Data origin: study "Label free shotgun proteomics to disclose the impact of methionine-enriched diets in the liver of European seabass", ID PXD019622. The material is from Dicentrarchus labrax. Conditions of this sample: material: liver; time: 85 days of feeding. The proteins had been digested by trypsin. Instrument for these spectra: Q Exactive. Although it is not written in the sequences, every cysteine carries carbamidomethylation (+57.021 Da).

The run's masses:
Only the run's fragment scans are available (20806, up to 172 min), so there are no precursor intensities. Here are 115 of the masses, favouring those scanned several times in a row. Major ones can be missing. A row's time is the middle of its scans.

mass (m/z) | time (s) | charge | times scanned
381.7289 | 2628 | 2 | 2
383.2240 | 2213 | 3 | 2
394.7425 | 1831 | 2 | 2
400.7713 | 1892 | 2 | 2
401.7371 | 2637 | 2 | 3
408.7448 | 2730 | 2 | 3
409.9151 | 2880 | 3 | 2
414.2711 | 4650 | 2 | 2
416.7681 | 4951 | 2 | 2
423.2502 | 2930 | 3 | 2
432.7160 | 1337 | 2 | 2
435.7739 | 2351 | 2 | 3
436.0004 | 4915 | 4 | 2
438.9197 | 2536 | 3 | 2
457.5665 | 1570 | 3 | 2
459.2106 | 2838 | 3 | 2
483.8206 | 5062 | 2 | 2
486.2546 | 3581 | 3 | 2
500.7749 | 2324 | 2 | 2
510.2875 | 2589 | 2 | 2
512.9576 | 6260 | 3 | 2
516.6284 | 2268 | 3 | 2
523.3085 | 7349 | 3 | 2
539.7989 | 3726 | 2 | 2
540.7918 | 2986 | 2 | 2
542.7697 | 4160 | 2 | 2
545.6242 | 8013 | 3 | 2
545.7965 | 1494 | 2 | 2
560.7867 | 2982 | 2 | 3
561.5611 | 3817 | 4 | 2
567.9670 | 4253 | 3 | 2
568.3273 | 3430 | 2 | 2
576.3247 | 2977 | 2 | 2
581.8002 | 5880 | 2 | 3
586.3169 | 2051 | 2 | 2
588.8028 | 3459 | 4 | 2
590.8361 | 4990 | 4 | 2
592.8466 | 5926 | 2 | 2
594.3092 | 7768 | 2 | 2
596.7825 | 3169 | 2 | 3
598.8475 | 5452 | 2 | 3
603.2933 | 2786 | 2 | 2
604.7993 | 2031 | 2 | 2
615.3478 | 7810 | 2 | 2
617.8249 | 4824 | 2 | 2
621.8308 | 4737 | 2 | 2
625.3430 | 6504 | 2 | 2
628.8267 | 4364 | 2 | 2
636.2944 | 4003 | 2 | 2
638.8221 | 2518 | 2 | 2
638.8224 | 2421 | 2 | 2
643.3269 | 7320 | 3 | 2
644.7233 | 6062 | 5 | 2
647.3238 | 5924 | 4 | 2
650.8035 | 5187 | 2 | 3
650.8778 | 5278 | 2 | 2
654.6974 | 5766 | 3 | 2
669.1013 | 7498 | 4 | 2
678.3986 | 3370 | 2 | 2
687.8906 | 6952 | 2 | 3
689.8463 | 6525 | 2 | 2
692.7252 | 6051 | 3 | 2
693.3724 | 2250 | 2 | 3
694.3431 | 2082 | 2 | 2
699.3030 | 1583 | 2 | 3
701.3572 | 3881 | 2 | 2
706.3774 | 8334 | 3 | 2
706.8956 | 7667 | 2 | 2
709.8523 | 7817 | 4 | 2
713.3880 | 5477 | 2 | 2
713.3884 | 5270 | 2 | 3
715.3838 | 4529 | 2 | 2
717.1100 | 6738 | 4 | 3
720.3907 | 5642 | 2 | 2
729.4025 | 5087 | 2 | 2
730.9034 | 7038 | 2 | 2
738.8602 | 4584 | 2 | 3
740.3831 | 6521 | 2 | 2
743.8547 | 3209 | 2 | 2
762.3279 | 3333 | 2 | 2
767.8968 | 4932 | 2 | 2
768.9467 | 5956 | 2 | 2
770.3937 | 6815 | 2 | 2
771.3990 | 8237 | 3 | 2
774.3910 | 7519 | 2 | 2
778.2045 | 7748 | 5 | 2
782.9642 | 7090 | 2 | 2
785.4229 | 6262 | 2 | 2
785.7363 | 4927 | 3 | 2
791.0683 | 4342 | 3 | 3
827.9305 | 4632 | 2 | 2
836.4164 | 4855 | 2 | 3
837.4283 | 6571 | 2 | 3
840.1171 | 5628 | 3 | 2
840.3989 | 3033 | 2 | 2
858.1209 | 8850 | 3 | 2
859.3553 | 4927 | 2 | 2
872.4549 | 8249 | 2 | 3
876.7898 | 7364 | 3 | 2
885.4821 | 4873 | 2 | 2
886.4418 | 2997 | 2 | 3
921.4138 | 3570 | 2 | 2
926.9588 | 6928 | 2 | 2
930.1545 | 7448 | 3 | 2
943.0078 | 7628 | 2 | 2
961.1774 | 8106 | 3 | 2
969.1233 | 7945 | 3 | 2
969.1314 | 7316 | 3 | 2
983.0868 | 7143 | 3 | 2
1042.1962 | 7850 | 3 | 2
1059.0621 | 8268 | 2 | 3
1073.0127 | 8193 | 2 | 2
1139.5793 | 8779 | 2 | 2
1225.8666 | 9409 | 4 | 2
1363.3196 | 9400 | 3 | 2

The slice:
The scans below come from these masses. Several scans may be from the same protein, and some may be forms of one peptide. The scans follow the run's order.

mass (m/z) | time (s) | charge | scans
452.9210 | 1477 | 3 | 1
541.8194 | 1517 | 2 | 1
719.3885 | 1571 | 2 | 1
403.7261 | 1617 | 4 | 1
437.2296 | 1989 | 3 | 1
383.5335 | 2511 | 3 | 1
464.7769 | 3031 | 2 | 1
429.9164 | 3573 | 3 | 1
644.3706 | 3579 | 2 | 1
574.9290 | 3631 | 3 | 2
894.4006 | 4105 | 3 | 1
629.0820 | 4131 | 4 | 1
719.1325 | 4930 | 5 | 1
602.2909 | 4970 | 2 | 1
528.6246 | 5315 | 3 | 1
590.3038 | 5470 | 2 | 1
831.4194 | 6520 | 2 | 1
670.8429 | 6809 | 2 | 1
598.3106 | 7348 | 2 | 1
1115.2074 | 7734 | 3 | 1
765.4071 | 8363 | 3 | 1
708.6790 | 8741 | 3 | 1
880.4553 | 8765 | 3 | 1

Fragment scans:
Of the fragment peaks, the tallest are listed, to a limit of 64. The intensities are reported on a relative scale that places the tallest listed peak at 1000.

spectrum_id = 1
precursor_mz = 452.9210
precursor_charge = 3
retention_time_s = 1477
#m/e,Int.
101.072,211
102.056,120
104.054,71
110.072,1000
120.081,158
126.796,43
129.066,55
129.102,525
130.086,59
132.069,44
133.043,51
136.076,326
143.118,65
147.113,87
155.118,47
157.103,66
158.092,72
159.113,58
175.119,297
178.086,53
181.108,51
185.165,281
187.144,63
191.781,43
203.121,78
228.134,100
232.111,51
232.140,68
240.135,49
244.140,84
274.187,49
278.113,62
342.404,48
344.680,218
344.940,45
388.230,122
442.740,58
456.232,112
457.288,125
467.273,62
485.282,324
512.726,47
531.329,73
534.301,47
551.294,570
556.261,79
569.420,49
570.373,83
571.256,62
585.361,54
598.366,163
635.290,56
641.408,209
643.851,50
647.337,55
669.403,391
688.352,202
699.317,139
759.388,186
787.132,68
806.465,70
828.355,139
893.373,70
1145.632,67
Top candidate: RLNTLAHYNVR
Assignment confidence: moderate
Competing matches: RINTLAHYNVR [very low]
Assigned peaks for the first candidate: y1 175.119, y2 274.187, y3 388.230, y4 551.294, y5 688.352, y5++ 344.680, y6 759.388, b4 485.282, b5 598.366, b6 669.403, b7 806.465, y1-NH3 158.092, b4-H2O 467.273, a4 457.288, a5 570.373, a6 641.408, internal LN 228.134, internal YN 278.113, immonium H 110.072, immonium Y 136.076

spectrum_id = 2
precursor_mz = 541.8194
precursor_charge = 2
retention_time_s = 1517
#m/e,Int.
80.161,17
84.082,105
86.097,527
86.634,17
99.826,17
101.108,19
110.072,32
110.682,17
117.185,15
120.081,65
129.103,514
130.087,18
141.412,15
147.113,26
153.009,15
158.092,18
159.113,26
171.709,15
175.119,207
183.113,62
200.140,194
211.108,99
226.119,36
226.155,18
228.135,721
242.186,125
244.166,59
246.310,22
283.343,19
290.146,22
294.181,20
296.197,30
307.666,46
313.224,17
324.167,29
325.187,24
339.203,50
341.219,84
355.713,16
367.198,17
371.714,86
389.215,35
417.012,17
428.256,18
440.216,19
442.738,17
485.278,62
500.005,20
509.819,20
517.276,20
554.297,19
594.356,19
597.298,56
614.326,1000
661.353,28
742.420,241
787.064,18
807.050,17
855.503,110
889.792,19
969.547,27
Top candidate: INIKPQVDR
Assignment confidence: very high
Assigned peaks: y1 175.119, y2 290.146, y3 389.215, y4 517.276, y5 614.326, y5++ 307.666, y6 742.420, y6++ 371.714, y7 855.503, y7++ 428.256, y8 969.547, y8++ 485.278, b2 228.135, b3 341.219, y1-NH3 158.092, y5-NH3 597.298, b2-NH3 211.108, b4-H2O++ 226.155, b6-NH3++ 339.203, a2 200.140, a3 313.224, internal PQ 226.119, internal IK 242.186, internal PQV 325.187, internal PQVD 440.216, immonium K-NH3 84.082, immonium L/I 86.097, immonium K 101.108

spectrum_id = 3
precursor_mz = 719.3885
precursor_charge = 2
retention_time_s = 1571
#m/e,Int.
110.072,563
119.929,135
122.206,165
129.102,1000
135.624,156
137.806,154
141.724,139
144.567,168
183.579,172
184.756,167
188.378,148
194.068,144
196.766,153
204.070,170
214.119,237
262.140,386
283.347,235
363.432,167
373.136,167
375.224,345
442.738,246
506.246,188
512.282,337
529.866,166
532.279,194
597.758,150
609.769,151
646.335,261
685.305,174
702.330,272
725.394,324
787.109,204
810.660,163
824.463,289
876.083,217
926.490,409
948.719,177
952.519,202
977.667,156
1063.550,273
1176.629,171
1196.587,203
Top candidate: KLDEQVAAAHLDK
Assignment confidence: very high
Assigned peaks: y2 262.140, y3 375.224, y4 512.282, y7 725.394, y8 824.463, y9 952.519, y11 1196.587, b9 926.490, b10 1063.550, b10++ 532.279, b11 1176.629, b12++ 646.335, y1-H2O 129.102, internal AAA 214.119, internal DEQ 373.136, immonium H 110.072

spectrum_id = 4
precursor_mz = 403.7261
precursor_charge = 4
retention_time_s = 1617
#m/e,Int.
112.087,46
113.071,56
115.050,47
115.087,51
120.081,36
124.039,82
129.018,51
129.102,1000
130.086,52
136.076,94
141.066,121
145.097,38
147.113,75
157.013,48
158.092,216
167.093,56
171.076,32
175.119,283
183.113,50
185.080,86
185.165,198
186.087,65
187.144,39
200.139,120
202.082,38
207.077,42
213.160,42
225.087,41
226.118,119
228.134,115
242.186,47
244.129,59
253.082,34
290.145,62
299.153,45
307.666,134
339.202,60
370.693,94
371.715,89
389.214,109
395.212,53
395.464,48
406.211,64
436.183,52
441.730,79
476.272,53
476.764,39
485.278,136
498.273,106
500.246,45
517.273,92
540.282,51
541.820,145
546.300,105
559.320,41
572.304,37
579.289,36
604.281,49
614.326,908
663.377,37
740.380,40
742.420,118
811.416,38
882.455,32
Relative to scan 2, this peptide measures about 529.25 Da heavier. Recurring here: scan 2's y2, y3, y4, y5, y5++, y6, y6++ and y8++.
Top candidate: NATDKINIKPQVDR
Assignment confidence: very high
Assigned peaks: y1 175.119, y2 290.145, y3 389.214, y4 517.273, y5 614.326, y5++ 307.666, y6 742.420, y6++ 371.715, y8++ 485.278, y9++ 541.820, y11++ 663.377, y12+++ 476.272, b2 186.087, y4-NH3 500.246, y5-NH3++ 299.153, y8-NH3++ 476.764, a2 158.092, immonium R-NH3 112.087

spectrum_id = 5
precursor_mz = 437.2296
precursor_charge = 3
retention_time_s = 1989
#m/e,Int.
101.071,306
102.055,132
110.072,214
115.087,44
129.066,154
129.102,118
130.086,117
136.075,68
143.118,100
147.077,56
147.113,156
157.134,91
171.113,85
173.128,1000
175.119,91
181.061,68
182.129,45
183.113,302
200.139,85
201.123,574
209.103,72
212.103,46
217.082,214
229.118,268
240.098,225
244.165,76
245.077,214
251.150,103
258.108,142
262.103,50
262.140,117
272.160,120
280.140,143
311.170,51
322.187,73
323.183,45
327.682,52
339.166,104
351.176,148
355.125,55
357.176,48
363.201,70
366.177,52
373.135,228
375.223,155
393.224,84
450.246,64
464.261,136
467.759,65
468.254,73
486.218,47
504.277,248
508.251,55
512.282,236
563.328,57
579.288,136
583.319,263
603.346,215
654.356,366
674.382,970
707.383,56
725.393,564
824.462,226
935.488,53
Relative to scan 3, the neutral mass is about 128.10 Da lighter. The peaks in common include that scan's y2, y3, y4, y7 and y8.
Top candidate: LDEQVAAAHLDK
Assignment confidence: very high
Assigned peaks: y1 147.113, y2 262.140, y3 375.223, y4 512.282, y5 583.319, y6 654.356, y6++ 327.682, y7 725.393, y7++ 363.201, y8 824.462, b2 229.118, b4 486.218, y1-H2O 129.102, y1-NH3 130.086, y7-H2O 707.383, y9-NH3 935.488, y9-H2O++ 467.759, y9-NH3++ 468.254, a2 201.123, internal AAH 280.140, internal AHL 322.187, internal EQV-H2O 339.166, internal AAAH 351.176, internal DEQ-H2O 355.125, internal EQV 357.176, internal HLD 366.177, internal DEQ 373.135, internal AAHL 393.224, immonium Q 101.071, immonium E 102.055, immonium H 110.072

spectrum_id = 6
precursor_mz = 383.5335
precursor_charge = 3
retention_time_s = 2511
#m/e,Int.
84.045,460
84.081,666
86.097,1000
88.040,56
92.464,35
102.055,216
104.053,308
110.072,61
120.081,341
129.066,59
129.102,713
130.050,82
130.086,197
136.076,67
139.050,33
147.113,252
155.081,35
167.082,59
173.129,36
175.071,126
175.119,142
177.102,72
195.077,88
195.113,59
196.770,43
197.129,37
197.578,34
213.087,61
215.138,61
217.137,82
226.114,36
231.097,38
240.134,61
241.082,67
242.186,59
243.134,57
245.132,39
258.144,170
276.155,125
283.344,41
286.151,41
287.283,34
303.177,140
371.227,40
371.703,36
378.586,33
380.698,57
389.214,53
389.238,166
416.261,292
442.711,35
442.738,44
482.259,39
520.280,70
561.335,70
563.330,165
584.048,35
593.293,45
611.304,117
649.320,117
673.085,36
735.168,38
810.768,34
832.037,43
Top candidate: EELKEMLEK
Assignment confidence: very high
Assigned peaks: y1 147.113, y2 276.155, y3 389.238, y4 520.280, y5 649.320, y6++ 389.214, y1-H2O 129.102, y1-NH3 130.086, y2-H2O 258.144, y3-H2O 371.227, y6-NH3++ 380.698, b2-H2O 241.082, b4-H2O 482.259, b5-H2O 611.304, a1 102.055, a2 231.097, immonium E-H2O 84.045, immonium K-NH3 84.081, immonium L/I 86.097, immonium M 104.053

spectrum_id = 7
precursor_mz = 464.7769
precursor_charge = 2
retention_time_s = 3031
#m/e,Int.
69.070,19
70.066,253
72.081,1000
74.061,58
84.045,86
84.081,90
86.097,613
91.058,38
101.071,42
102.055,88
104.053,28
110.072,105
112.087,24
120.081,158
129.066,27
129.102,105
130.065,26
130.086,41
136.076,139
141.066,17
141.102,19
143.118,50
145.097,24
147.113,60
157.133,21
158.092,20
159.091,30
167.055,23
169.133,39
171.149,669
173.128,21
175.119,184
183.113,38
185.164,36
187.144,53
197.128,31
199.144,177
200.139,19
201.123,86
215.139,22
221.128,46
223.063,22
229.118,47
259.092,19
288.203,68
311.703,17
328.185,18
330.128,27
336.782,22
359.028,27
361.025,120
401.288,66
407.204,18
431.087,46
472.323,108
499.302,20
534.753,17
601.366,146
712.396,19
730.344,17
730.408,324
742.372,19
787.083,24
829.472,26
Top candidate: VVEEALLR
Assignment confidence: very high
Assigned peaks: y1 175.119, y2 288.203, y3 401.288, y4 472.323, y5 601.366, y6 730.408, y7 829.472, b2 199.144, b3 328.185, y1-NH3 158.092, y6-H2O 712.396, a2 171.149, internal VE-CO 201.123, internal VE 229.118, internal EE 259.092, internal EEA 330.128, immonium V 72.081, immonium E-H2O 84.045, immonium L/I 86.097, immonium E 102.055, immonium R-NH3 112.087

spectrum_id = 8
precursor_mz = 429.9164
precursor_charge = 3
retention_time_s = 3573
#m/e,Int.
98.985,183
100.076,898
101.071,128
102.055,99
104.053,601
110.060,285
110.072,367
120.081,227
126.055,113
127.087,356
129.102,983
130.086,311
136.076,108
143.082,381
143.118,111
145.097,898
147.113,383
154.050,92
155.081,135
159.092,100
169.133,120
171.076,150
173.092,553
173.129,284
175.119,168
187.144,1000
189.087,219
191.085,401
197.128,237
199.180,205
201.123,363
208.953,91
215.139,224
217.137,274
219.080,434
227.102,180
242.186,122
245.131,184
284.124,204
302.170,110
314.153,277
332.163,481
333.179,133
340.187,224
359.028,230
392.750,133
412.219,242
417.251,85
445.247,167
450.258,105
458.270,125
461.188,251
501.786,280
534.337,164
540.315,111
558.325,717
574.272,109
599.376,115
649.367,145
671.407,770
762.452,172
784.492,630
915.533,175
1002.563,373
Top candidate: ATLSMLLKPGEK
Assignment confidence: very high
Assigned peaks: y1 147.113, y3 333.179, y5 558.325, y6 671.407, y7 784.492, y7++ 392.750, y8 915.533, y8++ 458.270, y9 1002.563, y9++ 501.786, b2 173.092, y1-H2O 129.102, y1-NH3 130.086, y4-H2O 412.219, y5-H2O 540.315, b2-H2O 155.081, a2 145.097, internal PGE 284.124, internal TLS 302.170, internal LSM-H2O 314.153, internal LSM 332.163, internal LSML 445.247, immonium E 102.055, immonium M 104.053

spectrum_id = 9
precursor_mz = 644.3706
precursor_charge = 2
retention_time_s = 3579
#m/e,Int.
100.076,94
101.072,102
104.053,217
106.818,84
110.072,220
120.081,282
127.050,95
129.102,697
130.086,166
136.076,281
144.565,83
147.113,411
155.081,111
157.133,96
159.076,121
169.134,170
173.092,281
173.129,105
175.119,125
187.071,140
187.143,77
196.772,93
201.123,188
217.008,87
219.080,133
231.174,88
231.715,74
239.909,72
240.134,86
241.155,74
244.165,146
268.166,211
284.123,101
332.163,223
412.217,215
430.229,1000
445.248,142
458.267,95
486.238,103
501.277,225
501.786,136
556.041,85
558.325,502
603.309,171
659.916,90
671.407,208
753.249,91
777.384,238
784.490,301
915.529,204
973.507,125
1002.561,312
Same neutral mass as scan 8, in a different charge state and at about the same time. Recurring here: scan 8's y1, y5, y6, y7, y8, y8++, y9 and y9++.
Top candidate: ATLSMLLKPGEK
Assignment confidence: very high
Assigned peaks: y1 147.113, y4 430.229, y5 558.325, y6 671.407, y7 784.490, y8 915.529, y8++ 458.267, y9 1002.561, y9++ 501.786, b2 173.092, y1-H2O 129.102, y1-NH3 130.086, y4-H2O 412.217, b2-H2O 155.081, b3-H2O 268.166, b5-H2O 486.238, internal GE-CO 159.076, internal LS-CO 173.129, internal GE 187.071, internal LS 201.123, internal SM 219.080, internal PGE 284.123, internal LSM 332.163, internal LSML 445.248, immonium M 104.053

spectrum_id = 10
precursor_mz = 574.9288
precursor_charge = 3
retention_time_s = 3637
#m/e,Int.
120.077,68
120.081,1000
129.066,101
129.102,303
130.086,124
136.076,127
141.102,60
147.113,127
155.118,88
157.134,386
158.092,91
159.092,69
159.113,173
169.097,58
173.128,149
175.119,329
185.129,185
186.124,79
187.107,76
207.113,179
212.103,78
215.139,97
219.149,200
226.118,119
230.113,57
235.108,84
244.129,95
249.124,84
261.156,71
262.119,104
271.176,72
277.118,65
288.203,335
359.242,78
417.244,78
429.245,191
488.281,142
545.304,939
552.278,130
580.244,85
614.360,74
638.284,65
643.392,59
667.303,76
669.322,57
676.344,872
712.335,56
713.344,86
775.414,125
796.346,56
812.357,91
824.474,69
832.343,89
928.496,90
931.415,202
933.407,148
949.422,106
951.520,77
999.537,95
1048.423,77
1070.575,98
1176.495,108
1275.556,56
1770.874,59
Top candidate: no confident match

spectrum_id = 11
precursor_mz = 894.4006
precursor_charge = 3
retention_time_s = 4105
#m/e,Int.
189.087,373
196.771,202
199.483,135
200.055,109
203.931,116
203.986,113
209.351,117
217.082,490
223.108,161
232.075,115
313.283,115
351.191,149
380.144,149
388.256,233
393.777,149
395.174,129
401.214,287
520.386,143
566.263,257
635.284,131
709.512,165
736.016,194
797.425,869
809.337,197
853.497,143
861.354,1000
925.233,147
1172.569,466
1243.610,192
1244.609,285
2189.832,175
Top candidate: SEYSEIEEDEVQAPYDPNGKPER
Assignment confidence: high
Assigned peaks: y3 401.214, y7 797.425, y10 1172.569, y11 1243.610, b2 217.082, b3 380.144, a2 189.087, y11 iso1 1244.609

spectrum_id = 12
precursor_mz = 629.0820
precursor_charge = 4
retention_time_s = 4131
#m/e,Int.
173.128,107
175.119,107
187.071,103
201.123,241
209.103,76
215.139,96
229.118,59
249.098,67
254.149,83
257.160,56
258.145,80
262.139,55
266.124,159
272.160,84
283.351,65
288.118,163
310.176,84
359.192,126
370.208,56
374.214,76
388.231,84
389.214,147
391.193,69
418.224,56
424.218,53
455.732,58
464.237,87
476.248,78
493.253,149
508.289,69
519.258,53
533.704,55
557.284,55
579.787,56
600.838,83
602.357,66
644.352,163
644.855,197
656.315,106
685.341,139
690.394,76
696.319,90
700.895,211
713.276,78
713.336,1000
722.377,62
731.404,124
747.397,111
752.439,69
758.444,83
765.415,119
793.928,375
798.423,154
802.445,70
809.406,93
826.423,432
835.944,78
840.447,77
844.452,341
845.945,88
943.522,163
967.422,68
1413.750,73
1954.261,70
Top candidate: HQLGGYGITGELSTRPVASLSGGQK
Assignment confidence: very high
Assigned peaks: y4 389.214, y5 476.248, y8 747.397, y10 943.522, y12++ 600.838, y13++ 644.352, y14++ 700.895, y15++ 765.415, y16++ 793.928, y17++ 844.452, b2 266.124, b5 493.253, b6 656.315, b7 713.336, b8 826.423, b9++ 464.237, y2-H2O 257.160, y2-NH3 258.145, y17-NH3++ 835.944, b2-NH3 249.098, b4-H2O 418.224, a7 685.341, a8 798.423, internal LS-CO 173.128, internal GE 187.071, internal LS 201.123, internal IT 215.139, internal GIT-H2O 254.149, internal GIT 272.160, internal TGE 288.118, internal ASLS 359.192, y13++ iso1 644.855

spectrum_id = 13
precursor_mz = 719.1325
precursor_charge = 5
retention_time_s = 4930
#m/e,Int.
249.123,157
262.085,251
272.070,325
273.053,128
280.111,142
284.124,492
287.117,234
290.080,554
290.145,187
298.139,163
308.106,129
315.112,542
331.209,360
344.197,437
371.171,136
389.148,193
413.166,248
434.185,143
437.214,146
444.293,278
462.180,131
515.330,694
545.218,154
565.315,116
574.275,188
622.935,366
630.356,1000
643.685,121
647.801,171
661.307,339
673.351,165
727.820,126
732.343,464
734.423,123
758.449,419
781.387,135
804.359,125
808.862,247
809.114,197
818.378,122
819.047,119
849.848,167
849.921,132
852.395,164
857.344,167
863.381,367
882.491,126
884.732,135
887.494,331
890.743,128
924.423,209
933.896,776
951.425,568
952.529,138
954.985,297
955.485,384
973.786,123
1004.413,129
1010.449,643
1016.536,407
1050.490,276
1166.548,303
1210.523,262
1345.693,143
Top candidate: ITFPGCFTNTCCSHPLHTDSELEEKDAIGVR
Assignment confidence: high
Assigned peaks: y3 331.209, y4 444.293, y5 515.330, y6 630.356, y7 758.449, y8 887.494, y9 1016.536, y10++ 565.315, y12 1345.693, y12++ 673.351, y14++ 781.387, y15++ 849.921, y17++ 954.985, y21+++ 818.378, b8 924.423, b3-H2O 344.197, internal PGC 315.112, internal FPGC 462.180, y17++ iso1 955.485
Probable second peptide in the scan: ECPADECGAGVFMASHFDR/3 at m/z 719.29, with b2 290.080, y2 290.145, y3 437.214, y4 574.275, y5 661.307, y6 732.343, y7 863.381, y8 1010.449

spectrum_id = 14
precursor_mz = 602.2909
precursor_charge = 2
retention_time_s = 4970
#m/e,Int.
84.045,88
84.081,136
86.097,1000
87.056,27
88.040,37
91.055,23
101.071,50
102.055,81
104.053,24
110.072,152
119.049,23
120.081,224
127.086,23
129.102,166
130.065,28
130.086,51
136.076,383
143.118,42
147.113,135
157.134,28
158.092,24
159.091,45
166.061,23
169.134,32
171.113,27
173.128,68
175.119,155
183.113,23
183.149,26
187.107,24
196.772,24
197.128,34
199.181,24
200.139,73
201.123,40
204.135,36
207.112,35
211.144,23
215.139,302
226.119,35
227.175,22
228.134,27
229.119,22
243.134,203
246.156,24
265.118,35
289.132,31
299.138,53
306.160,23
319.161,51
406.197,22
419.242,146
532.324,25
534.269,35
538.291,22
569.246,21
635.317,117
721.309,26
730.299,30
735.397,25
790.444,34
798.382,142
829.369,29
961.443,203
Top candidate: LEYYTDIMR
Assignment confidence: very high
Assigned peaks: y1 175.119, y2 306.160, y3 419.242, y4 534.269, y5 635.317, y6 798.382, y7 961.443, b2 243.134, b3 406.197, y1-NH3 158.092, y2-NH3 289.132, a2 215.139, internal DI-CO 201.123, internal DI 229.119, internal YT 265.118, immonium E-H2O 84.045, immonium L/I 86.097, immonium D 88.040, immonium E 102.055, immonium M 104.053, immonium Y 136.076

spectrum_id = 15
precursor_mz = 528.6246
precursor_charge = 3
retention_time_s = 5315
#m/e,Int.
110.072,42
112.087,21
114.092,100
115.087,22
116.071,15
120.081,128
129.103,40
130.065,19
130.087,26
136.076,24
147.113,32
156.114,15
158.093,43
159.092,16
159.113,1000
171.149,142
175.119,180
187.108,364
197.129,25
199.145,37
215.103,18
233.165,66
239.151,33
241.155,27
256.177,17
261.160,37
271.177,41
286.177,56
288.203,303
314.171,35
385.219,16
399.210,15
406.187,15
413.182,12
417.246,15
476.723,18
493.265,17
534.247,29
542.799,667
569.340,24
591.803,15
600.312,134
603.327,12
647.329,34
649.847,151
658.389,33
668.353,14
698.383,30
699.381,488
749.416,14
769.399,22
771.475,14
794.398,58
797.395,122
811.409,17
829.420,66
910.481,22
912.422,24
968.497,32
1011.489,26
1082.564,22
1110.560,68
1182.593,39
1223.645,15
Top candidate: SVVVDVREPWELR
Assignment confidence: very high
Assigned peaks: y1 175.119, y2 288.203, y3 417.246, y4 603.327, y6 829.420, y7++ 493.265, y8++ 542.799, y9++ 600.312, y10++ 649.847, y11++ 699.381, b2 187.108, b3 286.177, y1-NH3 158.093, y2-NH3 271.177, y6-H2O 811.409, y7-NH3 968.497, y9-NH3 1182.593, y9-NH3++ 591.803, a2 159.113, internal VV-CO 171.149, internal VV 199.145, internal VD 215.103, internal VR 256.177, internal VVD 314.171, internal VRE 385.219, internal EPW 413.182, immonium R-NH3 112.087, immonium W 159.092

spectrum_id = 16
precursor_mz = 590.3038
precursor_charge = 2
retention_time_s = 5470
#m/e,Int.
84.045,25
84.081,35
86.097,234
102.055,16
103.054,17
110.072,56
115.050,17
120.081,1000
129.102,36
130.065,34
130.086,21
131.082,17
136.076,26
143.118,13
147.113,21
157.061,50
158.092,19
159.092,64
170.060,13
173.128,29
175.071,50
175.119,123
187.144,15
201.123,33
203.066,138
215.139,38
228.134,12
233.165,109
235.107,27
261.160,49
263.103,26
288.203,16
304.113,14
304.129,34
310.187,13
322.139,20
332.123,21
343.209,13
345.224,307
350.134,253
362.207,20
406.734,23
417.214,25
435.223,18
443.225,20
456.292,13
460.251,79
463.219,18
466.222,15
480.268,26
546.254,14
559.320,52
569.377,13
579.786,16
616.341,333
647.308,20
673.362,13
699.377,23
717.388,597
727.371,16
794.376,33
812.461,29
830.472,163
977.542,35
Top candidate: SDFLTGVDGIR
Assignment confidence: very high
Assigned peaks: y1 175.119, y2 288.203, y3 345.224, y4 460.251, y5 559.320, y6 616.341, y7 717.388, y8 830.472, y9 977.542, b2 203.066, b3 350.134, b4 463.219, y1-NH3 158.092, y4-NH3 443.225, y7-H2O 699.377, y8-H2O 812.461, y8-H2O++ 406.734, y9-H2O++ 480.268, b3-H2O 332.123, b5-H2O 546.254, a2 175.071, a3 322.139, a4 435.223, internal LT-CO 187.144, internal LT 215.139, internal FL-CO 233.165, internal DF-CO 235.107, internal FL 261.160, internal DF 263.103, internal FLT 362.207, immonium L/I 86.097, immonium F 120.081

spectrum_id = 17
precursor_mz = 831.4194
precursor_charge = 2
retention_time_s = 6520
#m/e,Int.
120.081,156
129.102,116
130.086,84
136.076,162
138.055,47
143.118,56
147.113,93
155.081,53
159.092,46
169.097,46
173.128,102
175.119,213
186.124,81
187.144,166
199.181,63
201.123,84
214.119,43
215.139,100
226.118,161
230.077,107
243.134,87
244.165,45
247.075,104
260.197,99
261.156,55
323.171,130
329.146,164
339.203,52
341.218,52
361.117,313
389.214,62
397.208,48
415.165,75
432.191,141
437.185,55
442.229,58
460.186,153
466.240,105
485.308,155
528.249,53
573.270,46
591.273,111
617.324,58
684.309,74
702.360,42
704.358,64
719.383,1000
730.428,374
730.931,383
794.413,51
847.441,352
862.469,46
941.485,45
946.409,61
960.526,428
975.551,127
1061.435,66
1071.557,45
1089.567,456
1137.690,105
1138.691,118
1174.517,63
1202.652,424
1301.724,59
Top candidate: unidentified

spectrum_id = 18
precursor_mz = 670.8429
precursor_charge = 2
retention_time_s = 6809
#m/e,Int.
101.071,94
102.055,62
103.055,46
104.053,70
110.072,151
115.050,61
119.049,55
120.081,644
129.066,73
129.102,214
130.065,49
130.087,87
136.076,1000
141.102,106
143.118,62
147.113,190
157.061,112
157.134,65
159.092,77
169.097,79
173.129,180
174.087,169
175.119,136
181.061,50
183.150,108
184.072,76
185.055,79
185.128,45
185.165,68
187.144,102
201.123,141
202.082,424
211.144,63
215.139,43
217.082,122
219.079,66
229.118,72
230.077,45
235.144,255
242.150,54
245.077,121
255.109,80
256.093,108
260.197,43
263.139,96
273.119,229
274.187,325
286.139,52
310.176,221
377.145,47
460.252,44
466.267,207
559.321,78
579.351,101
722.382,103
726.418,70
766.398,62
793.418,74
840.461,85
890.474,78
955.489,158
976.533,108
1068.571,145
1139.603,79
Top candidate: NSALDNFLGVYK
Assignment confidence: very high
Assigned peaks: y1 147.113, y2 310.176, y4 466.267, y5 579.351, y6 726.418, y7 840.461, y8 955.489, y9 1068.571, y10 1139.603, b2 202.082, b3 273.119, y1-H2O 129.102, y1-NH3 130.087, b2-H2O 184.072, b2-NH3 185.055, b3-H2O 255.109, b3-NH3 256.093, a2 174.087, internal AL-CO 157.134, internal AL 185.128, internal LD-CO 201.123, internal LD 229.118, internal DN 230.077, internal VY-CO 235.144, internal VY 263.139, internal DNF 377.145, immonium F 120.081, immonium Y 136.076

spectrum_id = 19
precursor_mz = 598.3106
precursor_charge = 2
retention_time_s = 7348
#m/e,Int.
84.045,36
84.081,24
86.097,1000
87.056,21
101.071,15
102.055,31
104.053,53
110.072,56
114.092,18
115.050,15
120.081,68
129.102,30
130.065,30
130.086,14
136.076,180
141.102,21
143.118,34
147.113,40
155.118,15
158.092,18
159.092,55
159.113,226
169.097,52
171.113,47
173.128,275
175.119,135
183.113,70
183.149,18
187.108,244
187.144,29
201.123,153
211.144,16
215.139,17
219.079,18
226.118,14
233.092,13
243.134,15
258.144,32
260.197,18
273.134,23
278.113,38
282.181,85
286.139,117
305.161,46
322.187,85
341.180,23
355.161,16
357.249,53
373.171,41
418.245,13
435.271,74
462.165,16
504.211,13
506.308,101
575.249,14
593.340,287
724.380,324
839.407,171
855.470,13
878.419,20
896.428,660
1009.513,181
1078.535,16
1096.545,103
Top candidate: VSLGDMSAIFR
Assignment confidence: very high
Assigned peaks: y1 175.119, y2 322.187, y3 435.271, y4 506.308, y5 593.340, y6 724.380, y7 839.407, y8 896.428, y9 1009.513, y10 1096.545, b2 187.108, y1-NH3 158.092, y2-NH3 305.161, y3-NH3 418.245, y8-H2O 878.419, y10-H2O 1078.535, b2-H2O 169.097, b3-H2O 282.181, a2 159.113, internal LG-CO 143.118, internal LG 171.113, internal SL-CO 173.128, internal SL-H2O 183.113, internal SL 201.123, internal MS 219.079, internal SLG 258.144, internal LGD 286.139, internal SLGD 373.171, immonium L/I 86.097, immonium M 104.053, immonium F 120.081

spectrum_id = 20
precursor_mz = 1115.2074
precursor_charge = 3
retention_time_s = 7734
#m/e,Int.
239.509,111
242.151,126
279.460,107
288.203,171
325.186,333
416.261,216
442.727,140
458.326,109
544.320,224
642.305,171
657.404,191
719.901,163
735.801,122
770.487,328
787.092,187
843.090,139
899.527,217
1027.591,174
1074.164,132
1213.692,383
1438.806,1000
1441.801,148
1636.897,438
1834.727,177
Top candidate: LQDGDLGPNTGGMGAYCPTPQVSQELLQQIR
Assignment confidence: high
Assigned peaks: y2 288.203, y3 416.261, y4 544.320, y5 657.404, y6 770.487, y7 899.527, y8 1027.591, y10 1213.692, y12 1438.806, y12++ 719.901, y14 1636.897, b2 242.151, b6 642.305, internal PQV 325.186

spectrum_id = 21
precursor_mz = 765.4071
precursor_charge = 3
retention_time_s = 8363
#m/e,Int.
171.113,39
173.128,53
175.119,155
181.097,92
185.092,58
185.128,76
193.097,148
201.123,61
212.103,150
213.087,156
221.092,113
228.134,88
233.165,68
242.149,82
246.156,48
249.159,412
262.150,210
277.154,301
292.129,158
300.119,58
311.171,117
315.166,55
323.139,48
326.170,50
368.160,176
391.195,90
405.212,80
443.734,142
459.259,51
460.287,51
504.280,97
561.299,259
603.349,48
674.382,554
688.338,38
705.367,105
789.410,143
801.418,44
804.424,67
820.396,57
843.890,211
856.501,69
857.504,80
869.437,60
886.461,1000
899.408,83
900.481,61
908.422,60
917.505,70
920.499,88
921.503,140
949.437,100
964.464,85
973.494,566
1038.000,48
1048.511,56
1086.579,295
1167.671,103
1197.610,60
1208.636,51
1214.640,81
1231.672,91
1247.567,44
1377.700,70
Top candidate: LYVGAVNSLYQLSPDLGLESR
Assignment confidence: very high
Assigned peaks: y1 175.119, y2 262.150, y3 391.195, y5 561.299, y6 674.382, y7 789.410, y8 886.461, y8++ 443.734, y9 973.494, y10 1086.579, y11 1214.640, y12 1377.700, b2 277.154, b5 504.280, b6 603.349, b8 804.424, b9 917.505, b11 1208.636, y8-NH3 869.437, y11-NH3 1197.610, b9-NH3 900.481, a2 249.159, internal AV 171.113, internal SL-CO 173.128, internal SP 185.092, internal SL 201.123, internal PD 213.087, internal VGA 228.134, internal QL 242.149, internal YQ 292.129, internal SPD 300.119, internal NSL 315.166, internal PDL 326.170, internal LYQ 405.212

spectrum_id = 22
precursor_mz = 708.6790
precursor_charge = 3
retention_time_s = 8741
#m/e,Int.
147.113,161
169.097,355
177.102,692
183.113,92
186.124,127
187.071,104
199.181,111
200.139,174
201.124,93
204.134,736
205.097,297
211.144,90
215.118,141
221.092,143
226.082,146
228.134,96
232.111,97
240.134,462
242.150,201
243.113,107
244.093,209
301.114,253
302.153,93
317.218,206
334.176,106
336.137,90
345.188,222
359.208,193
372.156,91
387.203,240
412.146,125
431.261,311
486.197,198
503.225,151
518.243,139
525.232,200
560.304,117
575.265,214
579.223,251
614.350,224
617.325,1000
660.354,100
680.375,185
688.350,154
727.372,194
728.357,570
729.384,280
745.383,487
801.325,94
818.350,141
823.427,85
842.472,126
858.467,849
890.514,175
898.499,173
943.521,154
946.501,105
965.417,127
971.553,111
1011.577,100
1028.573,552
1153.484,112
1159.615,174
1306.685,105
Top candidate: GFENMPAAFMGILQGENIGK
Assignment confidence: very high
Assigned peaks: y1 147.113, y2 204.134, y3 317.218, y4 431.261, y5 560.304, y6 617.325, y7 745.383, y8 858.467, y9 971.553, y10 1028.573, y11 1159.615, y12 1306.685, b2 205.097, b5 579.223, b8 818.350, b9 965.417, b11 1153.484, y2-H2O 186.124, y7-H2O 727.372, y7-NH3 728.357, b8-NH3 801.325, a2 177.102, internal PA 169.097, internal GE 187.071, internal NI-CO 200.139, internal EN-H2O 226.082, internal NI 228.134, internal PAA 240.134, internal LQ 242.150, internal EN 244.093, internal GEN 301.114, internal MGI 302.153, internal FMG 336.137, internal PAAF 387.203, internal PAAFM 518.243, internal PAAFMG 575.265

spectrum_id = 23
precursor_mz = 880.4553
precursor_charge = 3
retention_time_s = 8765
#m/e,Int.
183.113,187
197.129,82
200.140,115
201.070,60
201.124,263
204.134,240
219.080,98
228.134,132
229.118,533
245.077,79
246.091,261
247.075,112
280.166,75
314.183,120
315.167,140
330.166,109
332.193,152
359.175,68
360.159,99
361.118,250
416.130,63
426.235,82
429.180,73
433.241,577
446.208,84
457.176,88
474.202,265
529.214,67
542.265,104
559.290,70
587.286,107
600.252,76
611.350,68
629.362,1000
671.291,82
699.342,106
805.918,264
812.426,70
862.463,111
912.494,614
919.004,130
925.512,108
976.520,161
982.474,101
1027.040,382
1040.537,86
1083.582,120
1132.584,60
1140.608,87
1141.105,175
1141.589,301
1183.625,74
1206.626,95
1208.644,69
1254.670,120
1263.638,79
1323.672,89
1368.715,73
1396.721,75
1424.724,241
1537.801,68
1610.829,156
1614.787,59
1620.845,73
Top candidate: IDMNLTDLLGELQRDPWPVTQGK
Assignment confidence: very high
Assigned peaks: y2 204.134, y3 332.193, y4 433.241, y6 629.362, y8 912.494, y10 1183.625, y14 1610.829, y14++ 805.918, y15++ 862.463, y16++ 919.004, y17++ 976.520, y18++ 1027.040, y19++ 1083.582, y20++ 1140.608, y22++ 1263.638, b2 229.118, b3 360.159, b4 474.202, b5 587.286, y3-H2O 314.183, y3-NH3 315.167, y6-H2O 611.350, b4-NH3 457.176, a2 201.124, a4 446.208, a5 559.290, internal PV 197.129, internal NL-CO 200.140, internal DM-CO 219.080, internal NL 228.134, internal MN 246.091, internal DM 247.075, internal LTD 330.166, internal MNL 359.175, internal DMN 361.118, internal PVTQ 426.235, y20++ iso1 1141.105

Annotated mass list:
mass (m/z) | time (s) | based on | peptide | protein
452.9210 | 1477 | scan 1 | RLNTLAHYNVR (I or L uncertain) | Plexin b2a, tandem duplicate 1 (A0A8C4EG40)
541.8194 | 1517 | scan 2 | INIKPQVDR | ahcy
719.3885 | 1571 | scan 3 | KLDEQVAAAHLDK | ahcy
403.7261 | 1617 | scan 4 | NATDKINIKPQVDR | ahcy
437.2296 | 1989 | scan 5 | LDEQVAAAHLDK | ahcy
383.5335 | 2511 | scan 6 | EELKEMLEK | idi1
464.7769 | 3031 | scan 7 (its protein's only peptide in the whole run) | VVEEALLR | 3CxxC-type domain-containing protein (A0A8C4HIA8) (rests on one peptide)
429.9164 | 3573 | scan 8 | ATLSMLLKPGEK | sfpq
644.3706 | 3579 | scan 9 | ATLSMLLKPGEK | sfpq
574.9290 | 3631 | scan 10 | no label | -
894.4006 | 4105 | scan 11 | SEYSEIEEDEVQAPYDPNGKPER | DNA-directed RNA polymerase II subunit RPB3 (A0A8C4ESS9)
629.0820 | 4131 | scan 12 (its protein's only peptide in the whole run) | HQLGGYGITGELSTRPVASLSGGQK | ATP-binding cassette sub-family F member 3 (A0A8C4FCG0) (rests on one peptide)
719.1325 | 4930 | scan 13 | ITFPGCFTNTCCSHPLHTDSELEEKDAIGVR | idi1
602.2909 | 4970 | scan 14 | LEYYTDIMR | Plexin b2a, tandem duplicate 1 (A0A8C4EG40)
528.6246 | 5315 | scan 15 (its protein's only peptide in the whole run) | SVVVDVREPWELR | tstd3 (rests on one peptide)
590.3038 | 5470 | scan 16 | SDFLTGVDGIR | Collagen alpha-2(VI) chain (A0A8C4IHD7)
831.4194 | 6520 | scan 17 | no label | -
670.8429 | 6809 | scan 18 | NSALDNFLGVYK | Poly [ADP-ribose] polymerase (A0A8C4HHY2)
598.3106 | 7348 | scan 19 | VSLGDMSAIFR | Collagen alpha-2(VI) chain (A0A8C4IHD7)
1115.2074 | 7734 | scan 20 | LQDGDLGPNTGGMGAYCPTPQVSQELLQQIR | Trifunctional purine biosynthetic protein adenosine-3 (A0A8C4GQ34)
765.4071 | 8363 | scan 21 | LYVGAVNSLYQLSPDLGLESR | Plexin b2a, tandem duplicate 1 (A0A8C4EG40)
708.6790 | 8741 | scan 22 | GFENMPAAFMGILQGENIGK | Prostaglandin reductase 1 (A0A8C4EBN5)
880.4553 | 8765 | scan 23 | IDMNLTDLLGELQRDPWPVTQGK | sec23a

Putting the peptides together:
- Scans 1, 14 and 21: 3 peptides of Plexin b2a, tandem duplicate 1 (LOC127358667, A0A8C4EG40). These scans cover residues 47-67, 1391-1399 and 1570-1580 of its 1865 residues.
- Scans 2, 3, 4 and 5: 4 peptides of adenosylhomocysteinase (ahcy, A0A8C4GPH7). These scans cover residues 315-328 and 390-402 of its 433 residues.
- Scans 6 and 13: 2 peptides of isopentenyl-diphosphate Delta-isomerase (idi1, A0A8P4G3Q9). These scans cover residues 175-205 and 277-285 of its 327 residues.
- Scans 16 and 19: 2 peptides of Collagen alpha-2(VI) chain (A0A8C4IHD7). These scans cover residues 108-118 and 998-1008 of its 1029 residues.